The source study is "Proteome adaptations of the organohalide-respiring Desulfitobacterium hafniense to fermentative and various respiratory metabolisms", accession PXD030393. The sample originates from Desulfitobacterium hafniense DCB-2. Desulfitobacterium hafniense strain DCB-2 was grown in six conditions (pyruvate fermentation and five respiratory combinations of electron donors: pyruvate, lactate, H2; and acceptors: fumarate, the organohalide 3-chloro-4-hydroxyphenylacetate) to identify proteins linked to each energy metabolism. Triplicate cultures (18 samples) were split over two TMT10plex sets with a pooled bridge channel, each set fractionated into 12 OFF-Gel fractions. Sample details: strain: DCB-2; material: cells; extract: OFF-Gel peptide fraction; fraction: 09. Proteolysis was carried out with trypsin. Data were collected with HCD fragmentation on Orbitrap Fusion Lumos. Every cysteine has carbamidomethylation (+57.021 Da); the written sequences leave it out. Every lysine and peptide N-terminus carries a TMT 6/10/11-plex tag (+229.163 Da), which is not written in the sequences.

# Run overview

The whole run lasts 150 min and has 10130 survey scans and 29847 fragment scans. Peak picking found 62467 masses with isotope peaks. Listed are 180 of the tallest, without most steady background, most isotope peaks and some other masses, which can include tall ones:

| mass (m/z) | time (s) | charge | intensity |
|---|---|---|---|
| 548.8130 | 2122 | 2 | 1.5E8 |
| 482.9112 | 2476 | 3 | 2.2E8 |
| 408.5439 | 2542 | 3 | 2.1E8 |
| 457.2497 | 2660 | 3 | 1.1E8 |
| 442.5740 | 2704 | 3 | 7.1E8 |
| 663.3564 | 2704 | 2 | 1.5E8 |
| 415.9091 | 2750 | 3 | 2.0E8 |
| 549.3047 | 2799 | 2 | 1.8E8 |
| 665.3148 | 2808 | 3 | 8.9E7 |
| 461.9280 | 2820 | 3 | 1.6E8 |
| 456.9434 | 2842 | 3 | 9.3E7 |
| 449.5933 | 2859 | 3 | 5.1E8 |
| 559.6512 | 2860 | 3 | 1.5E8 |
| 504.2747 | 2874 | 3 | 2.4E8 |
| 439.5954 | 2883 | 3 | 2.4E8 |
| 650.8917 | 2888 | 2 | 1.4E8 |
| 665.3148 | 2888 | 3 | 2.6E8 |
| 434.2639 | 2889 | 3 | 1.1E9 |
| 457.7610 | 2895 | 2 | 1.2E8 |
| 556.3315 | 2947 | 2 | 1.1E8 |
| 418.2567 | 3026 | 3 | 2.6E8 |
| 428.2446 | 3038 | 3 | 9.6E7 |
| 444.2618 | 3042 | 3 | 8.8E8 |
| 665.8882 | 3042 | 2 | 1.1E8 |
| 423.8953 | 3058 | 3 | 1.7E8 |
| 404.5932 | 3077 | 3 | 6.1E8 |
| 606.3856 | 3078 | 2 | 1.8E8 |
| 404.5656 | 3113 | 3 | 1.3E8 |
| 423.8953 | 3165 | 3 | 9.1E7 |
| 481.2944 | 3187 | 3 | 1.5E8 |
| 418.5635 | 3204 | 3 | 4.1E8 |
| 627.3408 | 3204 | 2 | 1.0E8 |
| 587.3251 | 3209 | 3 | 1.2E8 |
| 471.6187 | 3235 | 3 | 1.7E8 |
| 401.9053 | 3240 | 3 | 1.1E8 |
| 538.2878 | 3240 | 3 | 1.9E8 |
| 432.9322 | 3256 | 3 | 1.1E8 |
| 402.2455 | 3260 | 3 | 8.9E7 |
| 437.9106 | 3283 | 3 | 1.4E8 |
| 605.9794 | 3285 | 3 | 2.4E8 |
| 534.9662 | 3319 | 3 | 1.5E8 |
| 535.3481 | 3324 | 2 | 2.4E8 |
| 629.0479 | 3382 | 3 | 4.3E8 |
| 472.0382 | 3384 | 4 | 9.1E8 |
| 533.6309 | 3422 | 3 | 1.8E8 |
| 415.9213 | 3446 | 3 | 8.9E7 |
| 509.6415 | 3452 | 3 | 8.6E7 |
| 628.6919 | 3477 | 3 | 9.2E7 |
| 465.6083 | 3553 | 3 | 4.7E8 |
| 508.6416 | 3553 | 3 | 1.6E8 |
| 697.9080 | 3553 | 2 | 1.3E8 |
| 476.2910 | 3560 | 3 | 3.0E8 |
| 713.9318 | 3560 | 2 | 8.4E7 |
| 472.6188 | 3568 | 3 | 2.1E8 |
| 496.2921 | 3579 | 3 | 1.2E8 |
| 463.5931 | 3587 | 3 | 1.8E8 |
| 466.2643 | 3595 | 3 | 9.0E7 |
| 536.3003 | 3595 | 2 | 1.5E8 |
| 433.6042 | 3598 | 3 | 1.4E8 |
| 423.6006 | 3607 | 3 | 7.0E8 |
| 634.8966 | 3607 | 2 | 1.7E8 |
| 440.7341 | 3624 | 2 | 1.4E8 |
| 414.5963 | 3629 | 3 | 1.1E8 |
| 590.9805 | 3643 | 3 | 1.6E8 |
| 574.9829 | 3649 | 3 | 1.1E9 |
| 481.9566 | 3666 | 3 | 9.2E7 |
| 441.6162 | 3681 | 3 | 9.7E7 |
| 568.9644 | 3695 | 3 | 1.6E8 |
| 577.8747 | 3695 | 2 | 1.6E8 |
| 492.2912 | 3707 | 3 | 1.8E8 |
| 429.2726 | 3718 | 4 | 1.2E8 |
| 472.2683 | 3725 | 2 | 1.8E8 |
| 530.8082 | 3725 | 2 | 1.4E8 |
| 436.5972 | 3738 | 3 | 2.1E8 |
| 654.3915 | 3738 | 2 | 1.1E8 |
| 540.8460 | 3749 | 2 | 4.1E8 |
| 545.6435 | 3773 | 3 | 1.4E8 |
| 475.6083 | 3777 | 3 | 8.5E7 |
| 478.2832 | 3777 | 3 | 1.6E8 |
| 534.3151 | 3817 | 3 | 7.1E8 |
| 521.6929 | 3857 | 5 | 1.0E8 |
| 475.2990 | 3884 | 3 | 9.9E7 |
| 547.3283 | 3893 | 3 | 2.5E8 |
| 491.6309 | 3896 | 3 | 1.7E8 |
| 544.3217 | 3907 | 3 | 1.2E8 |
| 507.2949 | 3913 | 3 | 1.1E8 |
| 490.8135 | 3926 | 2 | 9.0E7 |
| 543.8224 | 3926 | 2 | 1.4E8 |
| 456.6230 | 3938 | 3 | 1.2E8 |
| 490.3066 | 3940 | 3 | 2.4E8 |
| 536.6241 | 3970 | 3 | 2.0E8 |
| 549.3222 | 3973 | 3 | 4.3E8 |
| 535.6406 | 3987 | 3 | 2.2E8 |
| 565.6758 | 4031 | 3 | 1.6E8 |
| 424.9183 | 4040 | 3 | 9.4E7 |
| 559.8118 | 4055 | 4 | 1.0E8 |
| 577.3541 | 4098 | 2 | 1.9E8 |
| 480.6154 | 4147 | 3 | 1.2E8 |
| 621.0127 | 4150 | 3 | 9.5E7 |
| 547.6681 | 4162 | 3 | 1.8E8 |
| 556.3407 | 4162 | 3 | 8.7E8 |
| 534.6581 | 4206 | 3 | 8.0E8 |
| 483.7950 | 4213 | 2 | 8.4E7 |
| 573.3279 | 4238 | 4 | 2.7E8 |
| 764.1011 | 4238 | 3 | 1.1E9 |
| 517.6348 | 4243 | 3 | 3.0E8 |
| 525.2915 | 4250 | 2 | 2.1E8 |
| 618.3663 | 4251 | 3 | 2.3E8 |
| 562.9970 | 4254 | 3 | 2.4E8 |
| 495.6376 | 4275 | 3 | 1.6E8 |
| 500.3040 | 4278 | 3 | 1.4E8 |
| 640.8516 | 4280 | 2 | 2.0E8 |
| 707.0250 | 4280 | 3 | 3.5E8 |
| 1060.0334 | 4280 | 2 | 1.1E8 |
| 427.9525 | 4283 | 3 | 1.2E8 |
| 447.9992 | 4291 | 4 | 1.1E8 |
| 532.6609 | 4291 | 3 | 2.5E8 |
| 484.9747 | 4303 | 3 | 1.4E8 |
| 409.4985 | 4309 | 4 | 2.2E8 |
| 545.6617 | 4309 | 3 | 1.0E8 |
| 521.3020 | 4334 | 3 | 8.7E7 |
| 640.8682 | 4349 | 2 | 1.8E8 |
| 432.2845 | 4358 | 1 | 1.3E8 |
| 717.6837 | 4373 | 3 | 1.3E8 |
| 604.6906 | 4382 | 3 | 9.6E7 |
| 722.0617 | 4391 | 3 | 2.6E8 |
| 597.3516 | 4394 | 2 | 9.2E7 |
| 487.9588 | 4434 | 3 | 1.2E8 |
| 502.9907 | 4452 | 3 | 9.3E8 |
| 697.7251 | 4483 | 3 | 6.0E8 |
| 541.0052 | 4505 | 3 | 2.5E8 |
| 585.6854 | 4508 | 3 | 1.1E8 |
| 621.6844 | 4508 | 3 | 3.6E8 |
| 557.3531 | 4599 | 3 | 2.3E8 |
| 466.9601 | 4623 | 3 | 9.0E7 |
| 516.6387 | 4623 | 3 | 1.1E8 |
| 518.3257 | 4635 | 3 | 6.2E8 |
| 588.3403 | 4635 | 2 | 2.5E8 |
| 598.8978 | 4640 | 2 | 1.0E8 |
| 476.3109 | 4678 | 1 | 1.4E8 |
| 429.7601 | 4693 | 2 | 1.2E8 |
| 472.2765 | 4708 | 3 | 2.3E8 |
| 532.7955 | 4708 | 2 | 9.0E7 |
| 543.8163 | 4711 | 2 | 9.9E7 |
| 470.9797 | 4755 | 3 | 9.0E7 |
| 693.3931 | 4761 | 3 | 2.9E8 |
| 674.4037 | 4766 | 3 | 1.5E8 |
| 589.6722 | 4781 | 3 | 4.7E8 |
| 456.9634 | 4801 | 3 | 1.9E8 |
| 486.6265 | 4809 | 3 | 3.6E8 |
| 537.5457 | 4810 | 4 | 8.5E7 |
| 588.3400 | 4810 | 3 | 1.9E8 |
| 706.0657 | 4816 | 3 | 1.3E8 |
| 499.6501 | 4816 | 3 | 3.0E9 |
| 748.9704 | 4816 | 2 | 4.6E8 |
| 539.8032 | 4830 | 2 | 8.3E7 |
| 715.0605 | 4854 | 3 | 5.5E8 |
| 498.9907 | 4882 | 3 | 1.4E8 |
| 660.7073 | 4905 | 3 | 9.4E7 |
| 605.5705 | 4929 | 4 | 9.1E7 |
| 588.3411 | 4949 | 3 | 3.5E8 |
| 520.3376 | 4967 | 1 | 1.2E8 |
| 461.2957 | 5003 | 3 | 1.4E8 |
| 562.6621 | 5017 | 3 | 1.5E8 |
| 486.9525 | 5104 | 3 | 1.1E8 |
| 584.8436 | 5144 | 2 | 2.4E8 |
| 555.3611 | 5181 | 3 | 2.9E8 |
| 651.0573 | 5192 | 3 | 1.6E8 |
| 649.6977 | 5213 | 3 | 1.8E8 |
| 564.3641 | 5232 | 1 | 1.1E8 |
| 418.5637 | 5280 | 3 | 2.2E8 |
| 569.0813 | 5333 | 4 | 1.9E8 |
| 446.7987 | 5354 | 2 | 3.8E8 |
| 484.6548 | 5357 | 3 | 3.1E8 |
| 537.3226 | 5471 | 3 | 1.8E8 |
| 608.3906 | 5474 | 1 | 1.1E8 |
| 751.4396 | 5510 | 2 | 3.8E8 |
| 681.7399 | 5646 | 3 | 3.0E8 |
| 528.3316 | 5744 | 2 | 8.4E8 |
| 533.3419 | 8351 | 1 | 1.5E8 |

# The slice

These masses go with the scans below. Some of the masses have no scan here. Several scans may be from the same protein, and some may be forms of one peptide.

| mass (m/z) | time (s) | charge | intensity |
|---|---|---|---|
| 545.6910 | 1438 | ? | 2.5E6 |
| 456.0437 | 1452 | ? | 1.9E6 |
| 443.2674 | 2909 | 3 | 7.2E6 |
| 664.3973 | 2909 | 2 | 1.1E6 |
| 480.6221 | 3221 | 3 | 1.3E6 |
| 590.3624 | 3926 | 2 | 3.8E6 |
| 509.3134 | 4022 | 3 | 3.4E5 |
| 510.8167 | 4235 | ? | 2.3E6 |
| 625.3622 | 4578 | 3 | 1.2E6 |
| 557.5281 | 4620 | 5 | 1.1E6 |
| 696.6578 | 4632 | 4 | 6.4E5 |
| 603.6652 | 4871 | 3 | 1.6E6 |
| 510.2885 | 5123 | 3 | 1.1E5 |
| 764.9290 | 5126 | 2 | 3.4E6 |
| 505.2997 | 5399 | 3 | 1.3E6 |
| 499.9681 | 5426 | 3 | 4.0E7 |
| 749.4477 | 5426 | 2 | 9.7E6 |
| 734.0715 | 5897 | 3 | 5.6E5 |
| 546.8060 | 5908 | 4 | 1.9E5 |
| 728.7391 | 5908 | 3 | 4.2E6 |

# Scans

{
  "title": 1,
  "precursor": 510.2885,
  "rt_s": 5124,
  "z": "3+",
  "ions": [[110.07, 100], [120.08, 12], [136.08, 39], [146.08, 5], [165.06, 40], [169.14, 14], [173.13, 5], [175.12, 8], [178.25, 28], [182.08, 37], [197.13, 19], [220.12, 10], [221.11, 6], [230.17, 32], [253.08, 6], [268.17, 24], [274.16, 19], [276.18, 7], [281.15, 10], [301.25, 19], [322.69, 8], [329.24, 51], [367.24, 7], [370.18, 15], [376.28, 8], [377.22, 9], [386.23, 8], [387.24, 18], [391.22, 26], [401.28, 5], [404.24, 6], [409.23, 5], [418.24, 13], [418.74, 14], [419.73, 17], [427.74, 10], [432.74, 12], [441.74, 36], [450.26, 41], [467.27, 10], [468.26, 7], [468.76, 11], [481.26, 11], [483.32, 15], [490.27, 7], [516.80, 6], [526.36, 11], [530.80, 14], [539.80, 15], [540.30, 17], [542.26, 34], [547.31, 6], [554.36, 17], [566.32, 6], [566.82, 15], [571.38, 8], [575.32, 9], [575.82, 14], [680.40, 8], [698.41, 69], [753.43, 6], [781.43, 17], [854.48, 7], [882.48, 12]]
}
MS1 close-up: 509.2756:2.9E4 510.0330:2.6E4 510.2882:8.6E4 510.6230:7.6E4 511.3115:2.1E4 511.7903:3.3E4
Rank 1: GYPPHTPVAVVY (99%)
Source protein: Precorrin-4 C11-methyltransferase (Dhaf_1298, B8G236)
Ion assignments: 182.08 is y1; 281.15 is y2; 540.30 is y10²⁺; 450.26 is b2; 547.31 is b3; 781.43 is b5; 391.22 is b5²⁺; 882.48 is b6; 441.74 is b6²⁺; 490.27 is b7²⁺; 539.80 is b8²⁺; 575.32 is b9²⁺; 432.74 is b6-H2O²⁺; 481.26 is b7-H2O²⁺; 530.80 is b8-H2O²⁺; 566.32 is b9-H2O²⁺; 753.43 is a5; 854.48 is a6; 268.17 is internal PVA; 367.24 is internal PVAV; 110.07 is immonium H; 136.08 is immonium Y; 230.17 is whole tag

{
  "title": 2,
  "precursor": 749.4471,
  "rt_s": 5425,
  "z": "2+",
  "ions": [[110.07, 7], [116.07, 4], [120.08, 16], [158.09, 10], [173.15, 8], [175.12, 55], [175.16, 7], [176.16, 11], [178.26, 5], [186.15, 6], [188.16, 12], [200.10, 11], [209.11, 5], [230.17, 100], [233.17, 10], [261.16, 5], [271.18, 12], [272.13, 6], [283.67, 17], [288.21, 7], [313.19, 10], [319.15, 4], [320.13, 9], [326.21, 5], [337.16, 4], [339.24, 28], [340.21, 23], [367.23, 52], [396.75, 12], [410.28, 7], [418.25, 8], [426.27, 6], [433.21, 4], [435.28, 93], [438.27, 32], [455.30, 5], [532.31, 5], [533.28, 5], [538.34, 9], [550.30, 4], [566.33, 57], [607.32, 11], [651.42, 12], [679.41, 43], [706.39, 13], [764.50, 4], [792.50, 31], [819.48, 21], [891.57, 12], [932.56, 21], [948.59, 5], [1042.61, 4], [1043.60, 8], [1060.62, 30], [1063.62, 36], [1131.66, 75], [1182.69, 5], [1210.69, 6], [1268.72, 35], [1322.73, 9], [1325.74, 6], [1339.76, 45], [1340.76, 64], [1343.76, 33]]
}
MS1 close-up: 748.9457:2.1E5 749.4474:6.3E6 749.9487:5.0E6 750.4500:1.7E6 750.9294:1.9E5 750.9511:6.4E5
Rank 1: HAQILVGDFLR (99%)
Source protein: Precorrin-4 C11-methyltransferase (Dhaf_1298, B8G236)
Ion assignments: 175.12 is y1; 288.21 is y2; 435.28 is y3; 550.30 is y4; 607.32 is y5; 706.39 is y6; 819.48 is y7; 932.56 is y8; 1060.62 is y9; 1131.66 is y10; 367.23 is b1; 438.27 is b2; 566.33 is b3; 679.41 is b4; 792.50 is b5; 396.75 is b5²⁺; 891.57 is b6; 948.59 is b7; 1063.62 is b8; 532.31 is b8²⁺; 1210.69 is b9; 158.09 is y1-NH3; 271.18 is y2-NH3; 418.25 is y3-NH3; 533.28 is y4-NH3; 1042.61 is y9-H2O; 1043.60 is y9-NH3; 339.24 is a1; 410.28 is a2; 538.34 is a3; 651.42 is a4; 764.50 is a5; 1182.69 is a9; 200.10 is internal AQ; 233.17 is internal FL-CO; 261.16 is internal FL; 272.13 is internal VGD; 313.19 is internal AQI; 320.13 is internal GDF; 426.27 is internal AQIL; 433.21 is internal GDFL; 110.07 is immonium H; 120.08 is immonium F; 230.17 is whole tag

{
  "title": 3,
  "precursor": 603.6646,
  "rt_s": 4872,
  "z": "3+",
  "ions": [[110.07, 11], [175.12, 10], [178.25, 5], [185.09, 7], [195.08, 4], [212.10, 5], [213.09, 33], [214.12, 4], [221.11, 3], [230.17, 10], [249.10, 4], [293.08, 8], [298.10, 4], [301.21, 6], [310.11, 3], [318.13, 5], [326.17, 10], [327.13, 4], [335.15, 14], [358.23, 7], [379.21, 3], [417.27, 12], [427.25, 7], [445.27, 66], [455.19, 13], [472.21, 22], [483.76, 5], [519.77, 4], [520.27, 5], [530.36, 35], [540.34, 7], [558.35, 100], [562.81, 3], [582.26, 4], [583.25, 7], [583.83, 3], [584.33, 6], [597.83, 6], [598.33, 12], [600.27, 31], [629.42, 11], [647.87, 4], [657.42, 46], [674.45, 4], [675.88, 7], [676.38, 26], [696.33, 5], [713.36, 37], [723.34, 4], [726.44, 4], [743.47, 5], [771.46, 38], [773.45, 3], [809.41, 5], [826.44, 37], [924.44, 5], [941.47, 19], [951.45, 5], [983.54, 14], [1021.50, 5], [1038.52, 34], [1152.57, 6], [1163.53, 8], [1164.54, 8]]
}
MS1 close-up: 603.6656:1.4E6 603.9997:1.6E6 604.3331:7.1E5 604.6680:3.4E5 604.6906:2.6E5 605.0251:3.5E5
Rank 1: AGSLVNPDILQHCR (99%)
Source protein: Precorrin-4 C11-methyltransferase (Dhaf_1298, B8G236)
Ion assignments: 175.12 is y1; 335.15 is y2; 472.21 is y3; 600.27 is y4; 713.36 is y5; 826.44 is y6; 941.47 is y7; 1038.52 is y8; 519.77 is y8²⁺; 1152.57 is y9; 301.21 is b1; 358.23 is b2; 445.27 is b3; 558.35 is b4; 657.42 is b5; 771.46 is b6; 983.54 is b8; 318.13 is y2-NH3; 455.19 is y3-NH3; 582.26 is y4-H2O; 583.25 is y4-NH3; 696.33 is y5-NH3; 809.41 is y6-NH3; 924.44 is y7-NH3; 1021.50 is y8-NH3; 427.25 is b3-H2O; 540.34 is b4-H2O; 417.27 is a3; 530.36 is a4; 629.42 is a5; 743.47 is a6; 185.09 is internal PD-CO; 212.10 is internal NP; 213.09 is internal PD; 214.12 is internal VN; 298.10 is internal HC; 326.17 is internal PDI; 327.13 is internal NPD; 379.21 is internal LQH; 110.07 is immonium H; 230.17 is whole tag; 520.27 is y8²⁺ iso1

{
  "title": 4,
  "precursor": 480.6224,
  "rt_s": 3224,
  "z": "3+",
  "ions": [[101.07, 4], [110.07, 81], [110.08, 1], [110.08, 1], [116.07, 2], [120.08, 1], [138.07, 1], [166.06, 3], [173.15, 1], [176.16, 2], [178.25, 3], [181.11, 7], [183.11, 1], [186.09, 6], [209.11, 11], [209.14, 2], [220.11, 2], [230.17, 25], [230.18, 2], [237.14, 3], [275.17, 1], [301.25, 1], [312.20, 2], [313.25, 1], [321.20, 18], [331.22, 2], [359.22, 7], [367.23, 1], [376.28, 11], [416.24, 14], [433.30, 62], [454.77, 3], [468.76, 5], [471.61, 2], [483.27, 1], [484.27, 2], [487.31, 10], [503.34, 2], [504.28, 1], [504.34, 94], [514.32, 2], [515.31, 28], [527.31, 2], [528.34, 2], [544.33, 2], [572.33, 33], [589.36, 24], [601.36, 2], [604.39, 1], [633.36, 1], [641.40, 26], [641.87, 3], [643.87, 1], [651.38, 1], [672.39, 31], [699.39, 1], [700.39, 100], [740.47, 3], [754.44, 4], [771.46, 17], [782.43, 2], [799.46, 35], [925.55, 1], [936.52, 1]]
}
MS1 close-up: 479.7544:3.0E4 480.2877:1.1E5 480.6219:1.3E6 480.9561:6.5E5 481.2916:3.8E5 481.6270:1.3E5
Rank 1: EGVGQVHAGK (99%)
Source protein: Dihydroxy-acid dehydratase (ilvD, B8FU95)
Ion assignments: 376.28 is y1; 433.30 is y2; 504.34 is y3; 641.40 is y4; 321.20 is y4²⁺; 740.47 is y5; 925.55 is y7; 359.22 is b1; 416.24 is b2; 515.31 is b3; 572.33 is b4; 700.39 is b5; 799.46 is b6; 936.52 is b7; 468.76 is b7²⁺; 504.28 is b8²⁺; 454.77 is y7-NH3²⁺; 782.43 is b6-NH3; 331.22 is a1; 487.31 is a3; 544.33 is a4; 672.39 is a5; 771.46 is a6; 181.11 is internal HA-CO; 186.09 is internal GQ; 209.11 is internal HA; 209.14 is internal VH-CO; 237.14 is internal VH; 101.07 is immonium Q; 110.07 is immonium H; 230.17 is whole tag

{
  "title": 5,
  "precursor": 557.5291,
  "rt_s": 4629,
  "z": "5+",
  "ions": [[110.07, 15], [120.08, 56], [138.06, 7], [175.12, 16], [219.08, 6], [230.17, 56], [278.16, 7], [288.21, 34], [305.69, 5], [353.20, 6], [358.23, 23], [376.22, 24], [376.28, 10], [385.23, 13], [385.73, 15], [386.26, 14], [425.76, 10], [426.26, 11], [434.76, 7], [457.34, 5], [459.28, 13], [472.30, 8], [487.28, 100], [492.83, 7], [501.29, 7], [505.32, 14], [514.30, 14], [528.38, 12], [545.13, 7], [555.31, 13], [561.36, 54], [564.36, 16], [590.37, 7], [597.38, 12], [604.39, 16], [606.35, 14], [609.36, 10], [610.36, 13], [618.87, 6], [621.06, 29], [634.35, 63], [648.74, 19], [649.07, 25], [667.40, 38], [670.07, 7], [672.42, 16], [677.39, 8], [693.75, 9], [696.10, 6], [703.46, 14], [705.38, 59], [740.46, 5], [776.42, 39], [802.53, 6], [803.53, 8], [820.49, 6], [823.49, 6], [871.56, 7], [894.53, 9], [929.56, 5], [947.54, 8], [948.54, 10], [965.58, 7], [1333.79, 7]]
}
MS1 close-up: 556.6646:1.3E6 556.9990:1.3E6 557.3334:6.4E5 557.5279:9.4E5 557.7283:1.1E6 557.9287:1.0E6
Rank 1: QEFAAM[Oxidation]AVKPDHLKPELR (99%)
Source protein: Dihydroxy-acid dehydratase (ilvD, B8FU95)
Ion assignments: 175.12 is y1; 288.21 is y2; 514.30 is y4; 871.56 is y5; 492.83 is y6²⁺; 561.36 is y7²⁺; 618.87 is y8²⁺; 1333.79 is y9; 667.40 is y9²⁺; 564.36 is y10³⁺; 597.38 is y11³⁺; 621.06 is y12³⁺; 670.07 is y13³⁺; 693.75 is y14³⁺; 358.23 is b1; 487.28 is b2; 634.35 is b3; 705.38 is b4; 776.42 is b5; 610.36 is y8-NH3²⁺; 459.28 is a2; 606.35 is a3; 677.39 is a4; 219.08 is internal AM[Oxidation]; 457.34 is internal VK; 528.38 is internal AVK; 820.49 is internal PDHLK; 110.07 is immonium H; 120.08 is immonium F; 230.17 is whole tag
Apparently also in the isolation window: TSHITVVVVEK, charge 3, m/z 557.35; its peaks: 376.28 is y1; 505.32 is y2; 555.31 is b3; 604.39 is y3; 703.46 is y4; 802.53 is y5

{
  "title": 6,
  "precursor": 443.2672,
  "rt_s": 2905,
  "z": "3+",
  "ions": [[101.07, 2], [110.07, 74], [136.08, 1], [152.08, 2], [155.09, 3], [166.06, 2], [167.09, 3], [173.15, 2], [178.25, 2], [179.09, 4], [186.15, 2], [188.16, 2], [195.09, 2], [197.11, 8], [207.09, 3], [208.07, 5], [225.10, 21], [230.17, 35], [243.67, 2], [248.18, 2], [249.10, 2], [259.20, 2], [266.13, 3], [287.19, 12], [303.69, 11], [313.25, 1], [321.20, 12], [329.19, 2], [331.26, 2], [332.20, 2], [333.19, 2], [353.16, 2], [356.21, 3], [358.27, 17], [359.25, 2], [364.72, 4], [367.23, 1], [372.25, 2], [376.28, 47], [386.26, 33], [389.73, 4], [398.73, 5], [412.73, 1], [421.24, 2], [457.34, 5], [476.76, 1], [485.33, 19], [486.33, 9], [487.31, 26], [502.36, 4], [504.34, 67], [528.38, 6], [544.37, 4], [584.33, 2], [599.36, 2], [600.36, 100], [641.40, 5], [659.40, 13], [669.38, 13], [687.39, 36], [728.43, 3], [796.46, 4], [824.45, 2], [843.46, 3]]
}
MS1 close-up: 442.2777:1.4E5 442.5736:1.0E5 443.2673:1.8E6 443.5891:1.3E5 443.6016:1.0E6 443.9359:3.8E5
Rank 1: GVVDSHQK (99%)
Source protein: Glutamyl-tRNA reductase (hemA, B8G2M3)
Ion assignments: 376.28 is y1; 504.34 is y2; 641.40 is y3; 321.20 is y3²⁺; 728.43 is y4; 364.72 is y4²⁺; 843.46 is y5; 287.19 is b1; 386.26 is b2; 485.33 is b3; 600.36 is b4; 687.39 is b5; 824.45 is b6; 412.73 is b6²⁺; 476.76 is b7²⁺; 359.25 is y1-NH3; 486.33 is y2-H2O; 487.31 is y2-NH3; 356.21 is y4-NH3²⁺; 669.38 is b5-H2O; 259.20 is a1; 358.27 is a2; 457.34 is a3; 659.40 is a5; 796.46 is a6; 197.11 is internal SH-CO; 207.09 is internal SH-H2O; 225.10 is internal SH; 266.13 is internal HQ; 353.16 is internal SHQ; 101.07 is immonium Q; 110.07 is immonium H; 230.17 is whole tag

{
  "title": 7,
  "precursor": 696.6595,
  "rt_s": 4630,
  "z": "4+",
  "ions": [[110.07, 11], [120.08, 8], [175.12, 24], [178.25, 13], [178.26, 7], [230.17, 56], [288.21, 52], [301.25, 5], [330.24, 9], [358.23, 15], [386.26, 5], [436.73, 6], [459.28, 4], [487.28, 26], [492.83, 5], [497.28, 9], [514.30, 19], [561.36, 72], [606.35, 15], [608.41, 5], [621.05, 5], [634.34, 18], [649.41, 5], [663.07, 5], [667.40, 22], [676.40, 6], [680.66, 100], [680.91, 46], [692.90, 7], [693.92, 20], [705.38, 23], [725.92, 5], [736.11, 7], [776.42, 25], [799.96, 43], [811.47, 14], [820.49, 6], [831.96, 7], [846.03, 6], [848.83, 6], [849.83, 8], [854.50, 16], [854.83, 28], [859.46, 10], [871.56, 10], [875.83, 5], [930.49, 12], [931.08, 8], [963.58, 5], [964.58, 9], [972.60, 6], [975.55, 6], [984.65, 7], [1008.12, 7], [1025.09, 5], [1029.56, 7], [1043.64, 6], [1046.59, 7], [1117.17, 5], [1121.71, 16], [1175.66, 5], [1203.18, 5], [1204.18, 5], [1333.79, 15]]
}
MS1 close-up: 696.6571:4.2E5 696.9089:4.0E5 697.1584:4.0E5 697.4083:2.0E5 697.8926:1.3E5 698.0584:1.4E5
The same neutral mass as scan 5, in a different charge state and at about the same time. The peaks in common include that scan's y2, y4, y5, y6²⁺, y7²⁺, y9, y9²⁺ and y12³⁺.
Rank 1: QEFAAM[Oxidation]AVKPDHLKPELR (99%)
Source protein: Dihydroxy-acid dehydratase (ilvD, B8FU95)
Ion assignments: 175.12 is y1; 288.21 is y2; 514.30 is y4; 871.56 is y5; 984.65 is y6; 492.83 is y6²⁺; 1121.71 is y7; 561.36 is y7²⁺; 1333.79 is y9; 667.40 is y9²⁺; 846.03 is y10²⁺; 931.08 is y12²⁺; 621.05 is y12³⁺; 358.23 is b1; 487.28 is b2; 634.34 is b3; 705.38 is b4; 776.42 is b5; 725.92 is b9²⁺; 831.96 is b11²⁺; 497.28 is y4-NH3; 859.46 is b6-CH4SO; 930.49 is b7-CH4SO; 1029.56 is b8-CH4SO; 330.24 is a1; 459.28 is a2; 606.35 is a3; 680.66 is precursor-CH4SO⁴⁺; 608.41 is internal HLK; 820.49 is internal PDHLK; 110.07 is immonium H; 120.08 is immonium F; 230.17 is whole tag; 680.91 is precursor-CH4SO⁴⁺ iso1

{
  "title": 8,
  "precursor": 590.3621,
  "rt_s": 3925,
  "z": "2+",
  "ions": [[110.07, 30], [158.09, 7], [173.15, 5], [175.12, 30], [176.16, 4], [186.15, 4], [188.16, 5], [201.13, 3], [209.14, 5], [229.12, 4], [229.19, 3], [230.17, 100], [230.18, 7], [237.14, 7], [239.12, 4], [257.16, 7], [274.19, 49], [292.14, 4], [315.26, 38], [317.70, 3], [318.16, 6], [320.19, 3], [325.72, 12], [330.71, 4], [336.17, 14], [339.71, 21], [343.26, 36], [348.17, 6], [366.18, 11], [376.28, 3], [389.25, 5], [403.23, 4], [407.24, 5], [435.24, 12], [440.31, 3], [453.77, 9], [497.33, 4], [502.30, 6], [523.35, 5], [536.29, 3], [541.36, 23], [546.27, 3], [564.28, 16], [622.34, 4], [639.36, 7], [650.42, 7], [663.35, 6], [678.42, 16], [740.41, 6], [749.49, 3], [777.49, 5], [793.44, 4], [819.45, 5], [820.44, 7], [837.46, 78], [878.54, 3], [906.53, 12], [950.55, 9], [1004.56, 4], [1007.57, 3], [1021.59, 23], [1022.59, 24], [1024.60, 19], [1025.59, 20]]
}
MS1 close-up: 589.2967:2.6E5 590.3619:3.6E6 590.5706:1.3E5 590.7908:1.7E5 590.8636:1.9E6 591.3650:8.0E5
Rank 1: LPTHVEVR (99%)
Source protein: mRNA interferase (Dhaf_1348, B8G286)
Ion assignments: 175.12 is y1; 274.19 is y2; 403.23 is y3; 502.30 is y4; 639.36 is y5; 320.19 is y5²⁺; 740.41 is y6; 837.46 is y7; 343.26 is b1; 440.31 is b2; 541.36 is b3; 678.42 is b4; 339.71 is b4²⁺; 777.49 is b5; 389.25 is b5²⁺; 906.53 is b6; 453.77 is b6²⁺; 158.09 is y1-NH3; 257.16 is y2-NH3; 622.34 is y5-NH3; 819.45 is y7-H2O; 820.44 is y7-NH3; 523.35 is b3-H2O; 330.71 is b4-H2O²⁺; 315.26 is a1; 650.42 is a4; 749.49 is a5; 878.54 is a6; 201.13 is internal VE-CO; 209.14 is internal HV-CO; 229.12 is internal VE; 237.14 is internal HV; 239.12 is internal TH; 318.16 is internal PTH-H2O; 336.17 is internal PTH; 348.17 is internal HVE-H2O; 366.18 is internal HVE; 435.24 is internal PTHV; 564.28 is internal PTHVE; 663.35 is internal PTHVEV; 110.07 is immonium H; 230.17 is whole tag

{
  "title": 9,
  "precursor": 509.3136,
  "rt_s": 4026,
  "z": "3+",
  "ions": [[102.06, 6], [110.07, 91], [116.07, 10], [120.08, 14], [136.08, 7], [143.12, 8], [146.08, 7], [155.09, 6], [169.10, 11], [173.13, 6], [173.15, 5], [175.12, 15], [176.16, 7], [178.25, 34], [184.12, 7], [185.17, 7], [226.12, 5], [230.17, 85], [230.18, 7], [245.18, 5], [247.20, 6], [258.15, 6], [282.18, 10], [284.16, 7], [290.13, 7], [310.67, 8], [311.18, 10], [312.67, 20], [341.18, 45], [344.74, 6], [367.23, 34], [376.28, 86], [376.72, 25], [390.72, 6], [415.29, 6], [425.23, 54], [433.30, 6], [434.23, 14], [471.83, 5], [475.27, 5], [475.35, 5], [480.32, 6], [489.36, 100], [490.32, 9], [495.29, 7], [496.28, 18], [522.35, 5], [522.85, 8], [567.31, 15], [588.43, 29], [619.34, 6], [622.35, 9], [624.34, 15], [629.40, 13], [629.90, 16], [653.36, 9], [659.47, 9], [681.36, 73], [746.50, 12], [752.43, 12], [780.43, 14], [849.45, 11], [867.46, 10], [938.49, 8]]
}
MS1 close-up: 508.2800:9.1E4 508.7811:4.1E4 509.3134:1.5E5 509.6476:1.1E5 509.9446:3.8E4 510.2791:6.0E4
Rank 1: HEAGGVSAVLK (99%)
Source protein: Dihydroxy-acid dehydratase (ilvD, B8FU95)
Ion assignments: 376.28 is y1; 489.36 is y2; 245.18 is y2²⁺; 588.43 is y3; 659.47 is y4; 746.50 is y5; 480.32 is y8²⁺; 367.23 is b1; 184.12 is b1²⁺; 496.28 is b2; 567.31 is b3; 284.16 is b3²⁺; 624.34 is b4; 312.67 is b4²⁺; 681.36 is b5; 341.18 is b5²⁺; 780.43 is b6; 390.72 is b6²⁺; 867.46 is b7; 434.23 is b7²⁺; 938.49 is b8; 849.45 is b7-H2O; 425.23 is b7-H2O²⁺; 653.36 is a5; 752.43 is a6; 258.15 is internal VSA; 102.06 is immonium E; 110.07 is immonium H; 230.17 is whole tag

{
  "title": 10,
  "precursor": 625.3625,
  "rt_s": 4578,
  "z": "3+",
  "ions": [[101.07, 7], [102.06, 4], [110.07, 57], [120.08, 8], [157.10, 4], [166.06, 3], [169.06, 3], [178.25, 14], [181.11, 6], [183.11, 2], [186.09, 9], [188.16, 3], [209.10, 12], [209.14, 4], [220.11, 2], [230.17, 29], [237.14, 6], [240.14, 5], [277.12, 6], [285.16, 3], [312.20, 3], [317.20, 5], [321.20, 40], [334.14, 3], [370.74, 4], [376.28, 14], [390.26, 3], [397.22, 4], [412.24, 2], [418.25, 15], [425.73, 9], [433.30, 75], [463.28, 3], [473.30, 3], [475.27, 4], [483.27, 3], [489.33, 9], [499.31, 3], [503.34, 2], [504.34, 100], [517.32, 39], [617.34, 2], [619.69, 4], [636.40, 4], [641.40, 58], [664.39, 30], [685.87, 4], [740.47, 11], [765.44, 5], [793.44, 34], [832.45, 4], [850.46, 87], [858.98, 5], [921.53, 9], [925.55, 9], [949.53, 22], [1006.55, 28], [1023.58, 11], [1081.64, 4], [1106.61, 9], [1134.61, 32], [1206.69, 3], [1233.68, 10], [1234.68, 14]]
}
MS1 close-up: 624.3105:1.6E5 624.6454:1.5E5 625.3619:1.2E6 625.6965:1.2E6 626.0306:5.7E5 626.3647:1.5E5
Compared with scan 4, the neutral mass is about 434.22 Da heavier. The peaks in common include that scan's y1, y2, y3, y4, y4²⁺, y5 and y7. Moved by the same mass: scan 4's b1 to 793.44 (b5 here), b2 to 850.46 (b6 here), b3 to 949.53 (b7 here), b4 to 1006.55 (b8 here), b5 to 1134.61 (b9 here).
Rank 1: STVFEGVGQVHAGK (99%)
Source protein: Dihydroxy-acid dehydratase (ilvD, B8FU95)
Ion assignments: 376.28 is y1; 433.30 is y2; 504.34 is y3; 641.40 is y4; 321.20 is y4²⁺; 740.47 is y5; 370.74 is y5²⁺; 925.55 is y7; 463.28 is y7²⁺; 1081.64 is y9; 317.20 is b1; 418.25 is b2; 517.32 is b3; 664.39 is b4; 793.44 is b5; 850.46 is b6; 949.53 is b7; 1006.55 is b8; 1134.61 is b9; 1233.68 is b10; 685.87 is b11²⁺; 499.31 is b3-H2O; 832.45 is b6-H2O; 390.26 is a2; 489.33 is a3; 636.40 is a4; 765.44 is a5; 921.53 is a7; 1106.61 is a9; 619.69 is precursor-NH3³⁺; 157.10 is internal GV; 181.11 is internal HA-CO; 186.09 is internal GQ; 209.10 is internal HA; 209.14 is internal VH-CO; 237.14 is internal VH; 277.12 is internal FE; 285.16 is internal VGQ; 334.14 is internal FEG; 101.07 is immonium Q; 102.06 is immonium E; 110.07 is immonium H; 120.08 is immonium F; 230.17 is whole tag; 1234.68 is b10 iso1

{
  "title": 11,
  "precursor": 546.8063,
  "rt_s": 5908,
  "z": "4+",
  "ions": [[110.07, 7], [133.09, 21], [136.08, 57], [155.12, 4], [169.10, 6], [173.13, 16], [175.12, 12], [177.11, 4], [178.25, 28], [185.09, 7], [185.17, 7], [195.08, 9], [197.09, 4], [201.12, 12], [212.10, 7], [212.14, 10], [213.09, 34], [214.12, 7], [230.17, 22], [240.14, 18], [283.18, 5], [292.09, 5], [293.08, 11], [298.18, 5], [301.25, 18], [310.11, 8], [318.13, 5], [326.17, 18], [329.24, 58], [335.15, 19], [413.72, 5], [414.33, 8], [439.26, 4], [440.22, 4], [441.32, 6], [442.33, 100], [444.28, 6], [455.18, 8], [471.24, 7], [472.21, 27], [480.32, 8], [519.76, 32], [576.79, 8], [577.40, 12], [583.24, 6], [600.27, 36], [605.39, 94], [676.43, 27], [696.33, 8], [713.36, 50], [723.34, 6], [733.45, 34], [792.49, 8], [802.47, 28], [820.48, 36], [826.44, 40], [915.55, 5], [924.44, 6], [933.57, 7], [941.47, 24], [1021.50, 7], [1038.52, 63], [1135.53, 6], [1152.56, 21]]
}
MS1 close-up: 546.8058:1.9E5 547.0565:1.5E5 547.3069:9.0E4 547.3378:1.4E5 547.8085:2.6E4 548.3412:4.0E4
Relative to scan 3, the neutral mass is about 375.22 Da heavier. Shared peaks include that scan's y3, y4, y5, y6, y7, y8, y8²⁺ and y9. Shifted by that mass: scan 3's b1 to 676.43 (b4 here), b2 to 733.45 (b5 here), b3 to 820.48 (b6 here), b4 to 933.57 (b7 here).
Rank 1: VIYAGSLVNPDILQHCR (99%)
Source protein: Precorrin-4 C11-methyltransferase (Dhaf_1298, B8G236)
Ion assignments: 175.12 is y1; 335.15 is y2; 472.21 is y3; 600.27 is y4; 713.36 is y5; 826.44 is y6; 413.72 is y6²⁺; 941.47 is y7; 471.24 is y7²⁺; 1038.52 is y8; 519.76 is y8²⁺; 1152.56 is y9; 576.79 is y9²⁺; 329.24 is b1; 442.33 is b2; 605.39 is b3; 676.43 is b4; 733.45 is b5; 820.48 is b6; 933.57 is b7; 318.13 is y2-NH3; 455.18 is y3-NH3; 583.24 is y4-NH3; 696.33 is y5-NH3; 924.44 is y7-NH3; 1021.50 is y8-NH3; 1135.53 is y9-NH3; 802.47 is b6-H2O; 915.55 is b7-H2O; 301.25 is a1; 414.33 is a2; 577.40 is a3; 792.49 is a6; 173.13 is internal SL-CO; 185.09 is internal PD-CO; 201.12 is internal SL; 212.10 is internal NP; 213.09 is internal PD; 214.12 is internal VN; 326.17 is internal PDI; 439.26 is internal PDIL; 440.22 is internal NPDI; 110.07 is immonium H; 136.08 is immonium Y; 230.17 is whole tag

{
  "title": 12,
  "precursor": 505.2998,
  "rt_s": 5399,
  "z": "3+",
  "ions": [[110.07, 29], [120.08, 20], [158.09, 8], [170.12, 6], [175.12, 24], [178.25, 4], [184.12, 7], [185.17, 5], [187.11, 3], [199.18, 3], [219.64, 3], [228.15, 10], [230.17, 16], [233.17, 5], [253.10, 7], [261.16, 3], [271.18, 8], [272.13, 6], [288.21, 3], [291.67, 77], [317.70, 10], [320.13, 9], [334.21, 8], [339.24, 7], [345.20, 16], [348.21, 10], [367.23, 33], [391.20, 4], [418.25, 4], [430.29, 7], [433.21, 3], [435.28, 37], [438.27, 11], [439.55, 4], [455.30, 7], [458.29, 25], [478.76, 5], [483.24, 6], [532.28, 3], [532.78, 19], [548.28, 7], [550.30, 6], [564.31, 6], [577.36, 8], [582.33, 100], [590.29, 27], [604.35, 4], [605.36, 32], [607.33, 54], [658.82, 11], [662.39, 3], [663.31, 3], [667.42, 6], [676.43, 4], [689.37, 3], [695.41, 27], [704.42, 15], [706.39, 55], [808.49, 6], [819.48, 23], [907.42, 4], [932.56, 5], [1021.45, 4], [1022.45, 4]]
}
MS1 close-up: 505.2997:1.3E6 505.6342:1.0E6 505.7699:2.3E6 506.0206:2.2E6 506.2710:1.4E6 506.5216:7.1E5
Rank 1: unassigned

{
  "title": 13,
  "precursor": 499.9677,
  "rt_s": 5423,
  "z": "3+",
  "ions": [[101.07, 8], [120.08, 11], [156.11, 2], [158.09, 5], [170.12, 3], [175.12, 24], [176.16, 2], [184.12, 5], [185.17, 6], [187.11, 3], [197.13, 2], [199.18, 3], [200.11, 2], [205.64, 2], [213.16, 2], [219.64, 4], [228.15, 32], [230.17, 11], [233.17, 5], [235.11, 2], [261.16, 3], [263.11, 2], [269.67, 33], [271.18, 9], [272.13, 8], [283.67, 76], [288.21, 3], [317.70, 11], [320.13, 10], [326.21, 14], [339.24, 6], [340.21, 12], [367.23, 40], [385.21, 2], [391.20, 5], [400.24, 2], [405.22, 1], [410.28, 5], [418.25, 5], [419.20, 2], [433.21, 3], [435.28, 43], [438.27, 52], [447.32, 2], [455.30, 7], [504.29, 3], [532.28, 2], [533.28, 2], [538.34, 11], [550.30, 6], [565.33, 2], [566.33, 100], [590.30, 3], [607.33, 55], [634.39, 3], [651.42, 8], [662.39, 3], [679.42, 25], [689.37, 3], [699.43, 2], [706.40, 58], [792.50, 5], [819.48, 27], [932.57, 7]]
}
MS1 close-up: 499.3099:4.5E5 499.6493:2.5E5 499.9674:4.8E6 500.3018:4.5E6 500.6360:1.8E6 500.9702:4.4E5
Same neutral mass as scan 2, in a different charge state and at about the same time. Shared peaks include that scan's y1, y2, y3, y4, y5, y6, y7 and y8.
Rank 1: HAQILVGDFLR (99%)
Source protein: Precorrin-4 C11-methyltransferase (Dhaf_1298, B8G236)
Ion assignments: 175.12 is y1; 288.21 is y2; 435.28 is y3; 550.30 is y4; 607.33 is y5; 706.40 is y6; 819.48 is y7; 932.57 is y8; 367.23 is b1; 184.12 is b1²⁺; 438.27 is b2; 219.64 is b2²⁺; 566.33 is b3; 283.67 is b3²⁺; 679.42 is b4; 340.21 is b4²⁺; 792.50 is b5; 662.39 is b10²⁺; 158.09 is y1-NH3; 271.18 is y2-NH3; 418.25 is y3-NH3; 533.28 is y4-NH3; 590.30 is y5-NH3; 689.37 is y6-NH3; 339.24 is a1; 410.28 is a2; 538.34 is a3; 651.42 is a4; 185.17 is internal LV-CO; 200.11 is internal AQ; 213.16 is internal LV; 233.17 is internal FL-CO; 235.11 is internal DF-CO; 261.16 is internal FL; 263.11 is internal DF; 272.13 is internal VGD; 320.13 is internal GDF; 385.21 is internal LVGD; 419.20 is internal VGDF; 433.21 is internal GDFL; 101.07 is immonium Q; 120.08 is immonium F; 230.17 is whole tag

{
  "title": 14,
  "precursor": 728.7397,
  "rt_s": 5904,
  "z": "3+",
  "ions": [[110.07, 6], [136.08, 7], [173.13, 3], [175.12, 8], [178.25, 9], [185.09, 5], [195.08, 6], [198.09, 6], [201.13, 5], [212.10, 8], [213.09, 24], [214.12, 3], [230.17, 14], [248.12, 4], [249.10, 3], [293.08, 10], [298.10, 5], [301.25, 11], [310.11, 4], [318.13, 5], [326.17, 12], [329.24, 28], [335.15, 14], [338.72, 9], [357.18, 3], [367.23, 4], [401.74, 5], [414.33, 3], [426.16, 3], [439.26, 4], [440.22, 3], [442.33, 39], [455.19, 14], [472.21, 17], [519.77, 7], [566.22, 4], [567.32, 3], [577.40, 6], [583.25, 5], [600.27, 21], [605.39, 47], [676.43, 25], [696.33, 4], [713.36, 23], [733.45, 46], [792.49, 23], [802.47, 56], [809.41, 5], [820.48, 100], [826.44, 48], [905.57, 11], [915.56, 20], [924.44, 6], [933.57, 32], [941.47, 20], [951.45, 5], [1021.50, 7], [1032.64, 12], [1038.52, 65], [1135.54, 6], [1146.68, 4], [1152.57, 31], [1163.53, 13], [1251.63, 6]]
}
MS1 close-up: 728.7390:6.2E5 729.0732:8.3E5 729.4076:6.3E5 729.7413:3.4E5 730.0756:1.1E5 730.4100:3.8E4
Same neutral mass as scan 11, in a different charge state and at about the same time. Recurring here: scan 11's y3, y4, y5, y6, y7, y8, y8²⁺ and y9.
Rank 1: VIYAGSLVNPDILQHCR (99%)
Source protein: Precorrin-4 C11-methyltransferase (Dhaf_1298, B8G236)
Ion assignments: 175.12 is y1; 335.15 is y2; 472.21 is y3; 600.27 is y4; 713.36 is y5; 357.18 is y5²⁺; 826.44 is y6; 941.47 is y7; 1038.52 is y8; 519.77 is y8²⁺; 1152.57 is y9; 1251.63 is y10; 329.24 is b1; 442.33 is b2; 605.39 is b3; 676.43 is b4; 733.45 is b5; 820.48 is b6; 933.57 is b7; 1032.64 is b8; 1146.68 is b9; 318.13 is y2-NH3; 455.19 is y3-NH3; 583.25 is y4-NH3; 696.33 is y5-NH3; 809.41 is y6-NH3; 924.44 is y7-NH3; 1021.50 is y8-NH3; 1135.54 is y9-NH3; 802.47 is b6-H2O; 915.56 is b7-H2O; 301.25 is a1; 414.33 is a2; 577.40 is a3; 792.49 is a6; 905.57 is a7; 173.13 is internal SL-CO; 185.09 is internal PD-CO; 201.13 is internal SL; 212.10 is internal NP; 213.09 is internal PD; 214.12 is internal VN; 298.10 is internal HC; 326.17 is internal PDI; 426.16 is internal QHC; 439.26 is internal PDIL; 440.22 is internal NPDI; 567.32 is internal PDILQ; 110.07 is immonium H; 136.08 is immonium Y; 230.17 is whole tag

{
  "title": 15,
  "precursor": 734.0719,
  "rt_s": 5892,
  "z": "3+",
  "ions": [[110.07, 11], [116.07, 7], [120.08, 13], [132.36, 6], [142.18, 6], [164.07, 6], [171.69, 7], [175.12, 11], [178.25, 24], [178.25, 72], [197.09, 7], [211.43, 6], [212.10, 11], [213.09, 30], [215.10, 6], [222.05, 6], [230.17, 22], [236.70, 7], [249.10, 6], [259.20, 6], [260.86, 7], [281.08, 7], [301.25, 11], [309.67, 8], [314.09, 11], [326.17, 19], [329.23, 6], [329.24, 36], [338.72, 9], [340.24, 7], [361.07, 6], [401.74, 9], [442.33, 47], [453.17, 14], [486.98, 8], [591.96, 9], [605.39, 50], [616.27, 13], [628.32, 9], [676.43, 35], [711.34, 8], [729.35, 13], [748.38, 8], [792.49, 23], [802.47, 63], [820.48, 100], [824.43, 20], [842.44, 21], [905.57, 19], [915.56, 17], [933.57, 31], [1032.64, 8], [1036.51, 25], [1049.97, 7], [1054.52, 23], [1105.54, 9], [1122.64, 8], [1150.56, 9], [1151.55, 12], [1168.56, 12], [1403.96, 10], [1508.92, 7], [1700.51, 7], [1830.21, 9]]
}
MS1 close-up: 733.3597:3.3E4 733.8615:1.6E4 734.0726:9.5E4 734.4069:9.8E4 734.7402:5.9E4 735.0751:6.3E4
Relative to scan 14, the neutral mass is about 16.00 Da heavier. Recurring here: that scan's b1, b2, b3, b4, b6, b7, b8 and y1. Shifted by that mass: that scan's y4 to 616.27, y5 to 729.35, y6 to 842.44, y8 to 1054.52, y9 to 1168.56.
Rank 1: VIYAGSLVNPDILQH[Oxidation]CR (75%); else none of these (25%)
Source protein: Precorrin-4 C11-methyltransferase (Dhaf_1298, B8G236), if the peptide is right
Ion assignments: 175.12 is y1; 616.27 is y4; 729.35 is y5; 842.44 is y6; 1054.52 is y8; 1168.56 is y9; 329.24 is b1; 442.33 is b2; 605.39 is b3; 676.43 is b4; 820.48 is b6; 933.57 is b7; 1032.64 is b8; 1036.51 is y8-H2O; 1150.56 is y9-H2O; 802.47 is b6-H2O; 915.56 is b7-H2O; 301.25 is a1; 792.49 is a6; 905.57 is a7; 212.10 is internal NP; 213.09 is internal PD; 314.09 is internal H[Oxidation]C; 326.17 is internal PDI; 110.07 is immonium H; 230.17 is whole tag; 1151.55 is y9-H2O iso1

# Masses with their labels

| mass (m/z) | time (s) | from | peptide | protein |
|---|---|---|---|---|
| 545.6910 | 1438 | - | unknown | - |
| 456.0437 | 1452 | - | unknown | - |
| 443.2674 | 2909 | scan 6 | GVVDSHQK | hemA |
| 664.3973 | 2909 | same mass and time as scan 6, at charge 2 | GVVDSHQK | hemA |
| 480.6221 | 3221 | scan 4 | EGVGQVHAGK | ilvD |
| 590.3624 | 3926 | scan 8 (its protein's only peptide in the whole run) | LPTHVEVR | mRNA interferase (B8G286) (rests on one peptide) |
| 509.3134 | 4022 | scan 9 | HEAGGVSAVLK | ilvD |
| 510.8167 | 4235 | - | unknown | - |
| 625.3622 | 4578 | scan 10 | STVFEGVGQVHAGK | ilvD |
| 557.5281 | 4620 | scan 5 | QEFAAM[Oxidation]AVKPDHLKPELR | ilvD |
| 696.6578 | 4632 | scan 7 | QEFAAM[Oxidation]AVKPDHLKPELR | ilvD |
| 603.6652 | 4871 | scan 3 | AGSLVNPDILQHCR | Precorrin-4 C11-methyltransferase (B8G236) |
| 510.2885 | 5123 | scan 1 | GYPPHTPVAVVY | Precorrin-4 C11-methyltransferase (B8G236) |
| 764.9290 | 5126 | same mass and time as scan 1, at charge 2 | GYPPHTPVAVVY | Precorrin-4 C11-methyltransferase (B8G236) |
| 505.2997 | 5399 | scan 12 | unknown | - |
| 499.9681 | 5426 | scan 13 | HAQILVGDFLR | Precorrin-4 C11-methyltransferase (B8G236) |
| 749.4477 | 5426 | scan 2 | HAQILVGDFLR | Precorrin-4 C11-methyltransferase (B8G236) |
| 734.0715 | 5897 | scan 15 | VIYAGSLVNPDILQH[Oxidation]CR (uncertain) | Precorrin-4 C11-methyltransferase (B8G236), if the peptide is right |
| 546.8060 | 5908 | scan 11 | VIYAGSLVNPDILQHCR | Precorrin-4 C11-methyltransferase (B8G236) |
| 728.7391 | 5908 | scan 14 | VIYAGSLVNPDILQHCR | Precorrin-4 C11-methyltransferase (B8G236) |

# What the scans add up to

- Scans 1, 2, 3, 11, 13 and 14: 4 peptides of Precorrin-4 C11-methyltransferase (Dhaf_1298, B8G236). These scans cover residues 39-55, 188-199 and 228-238 of its 261 residues. Scan 15 may belong here too.
- Scans 4, 5, 7, 9 and 10: 4 peptides of Dihydroxy-acid dehydratase (ilvD, B8FU95). These scans cover residues 158-171, 315-325 and 521-538 of its 563 residues.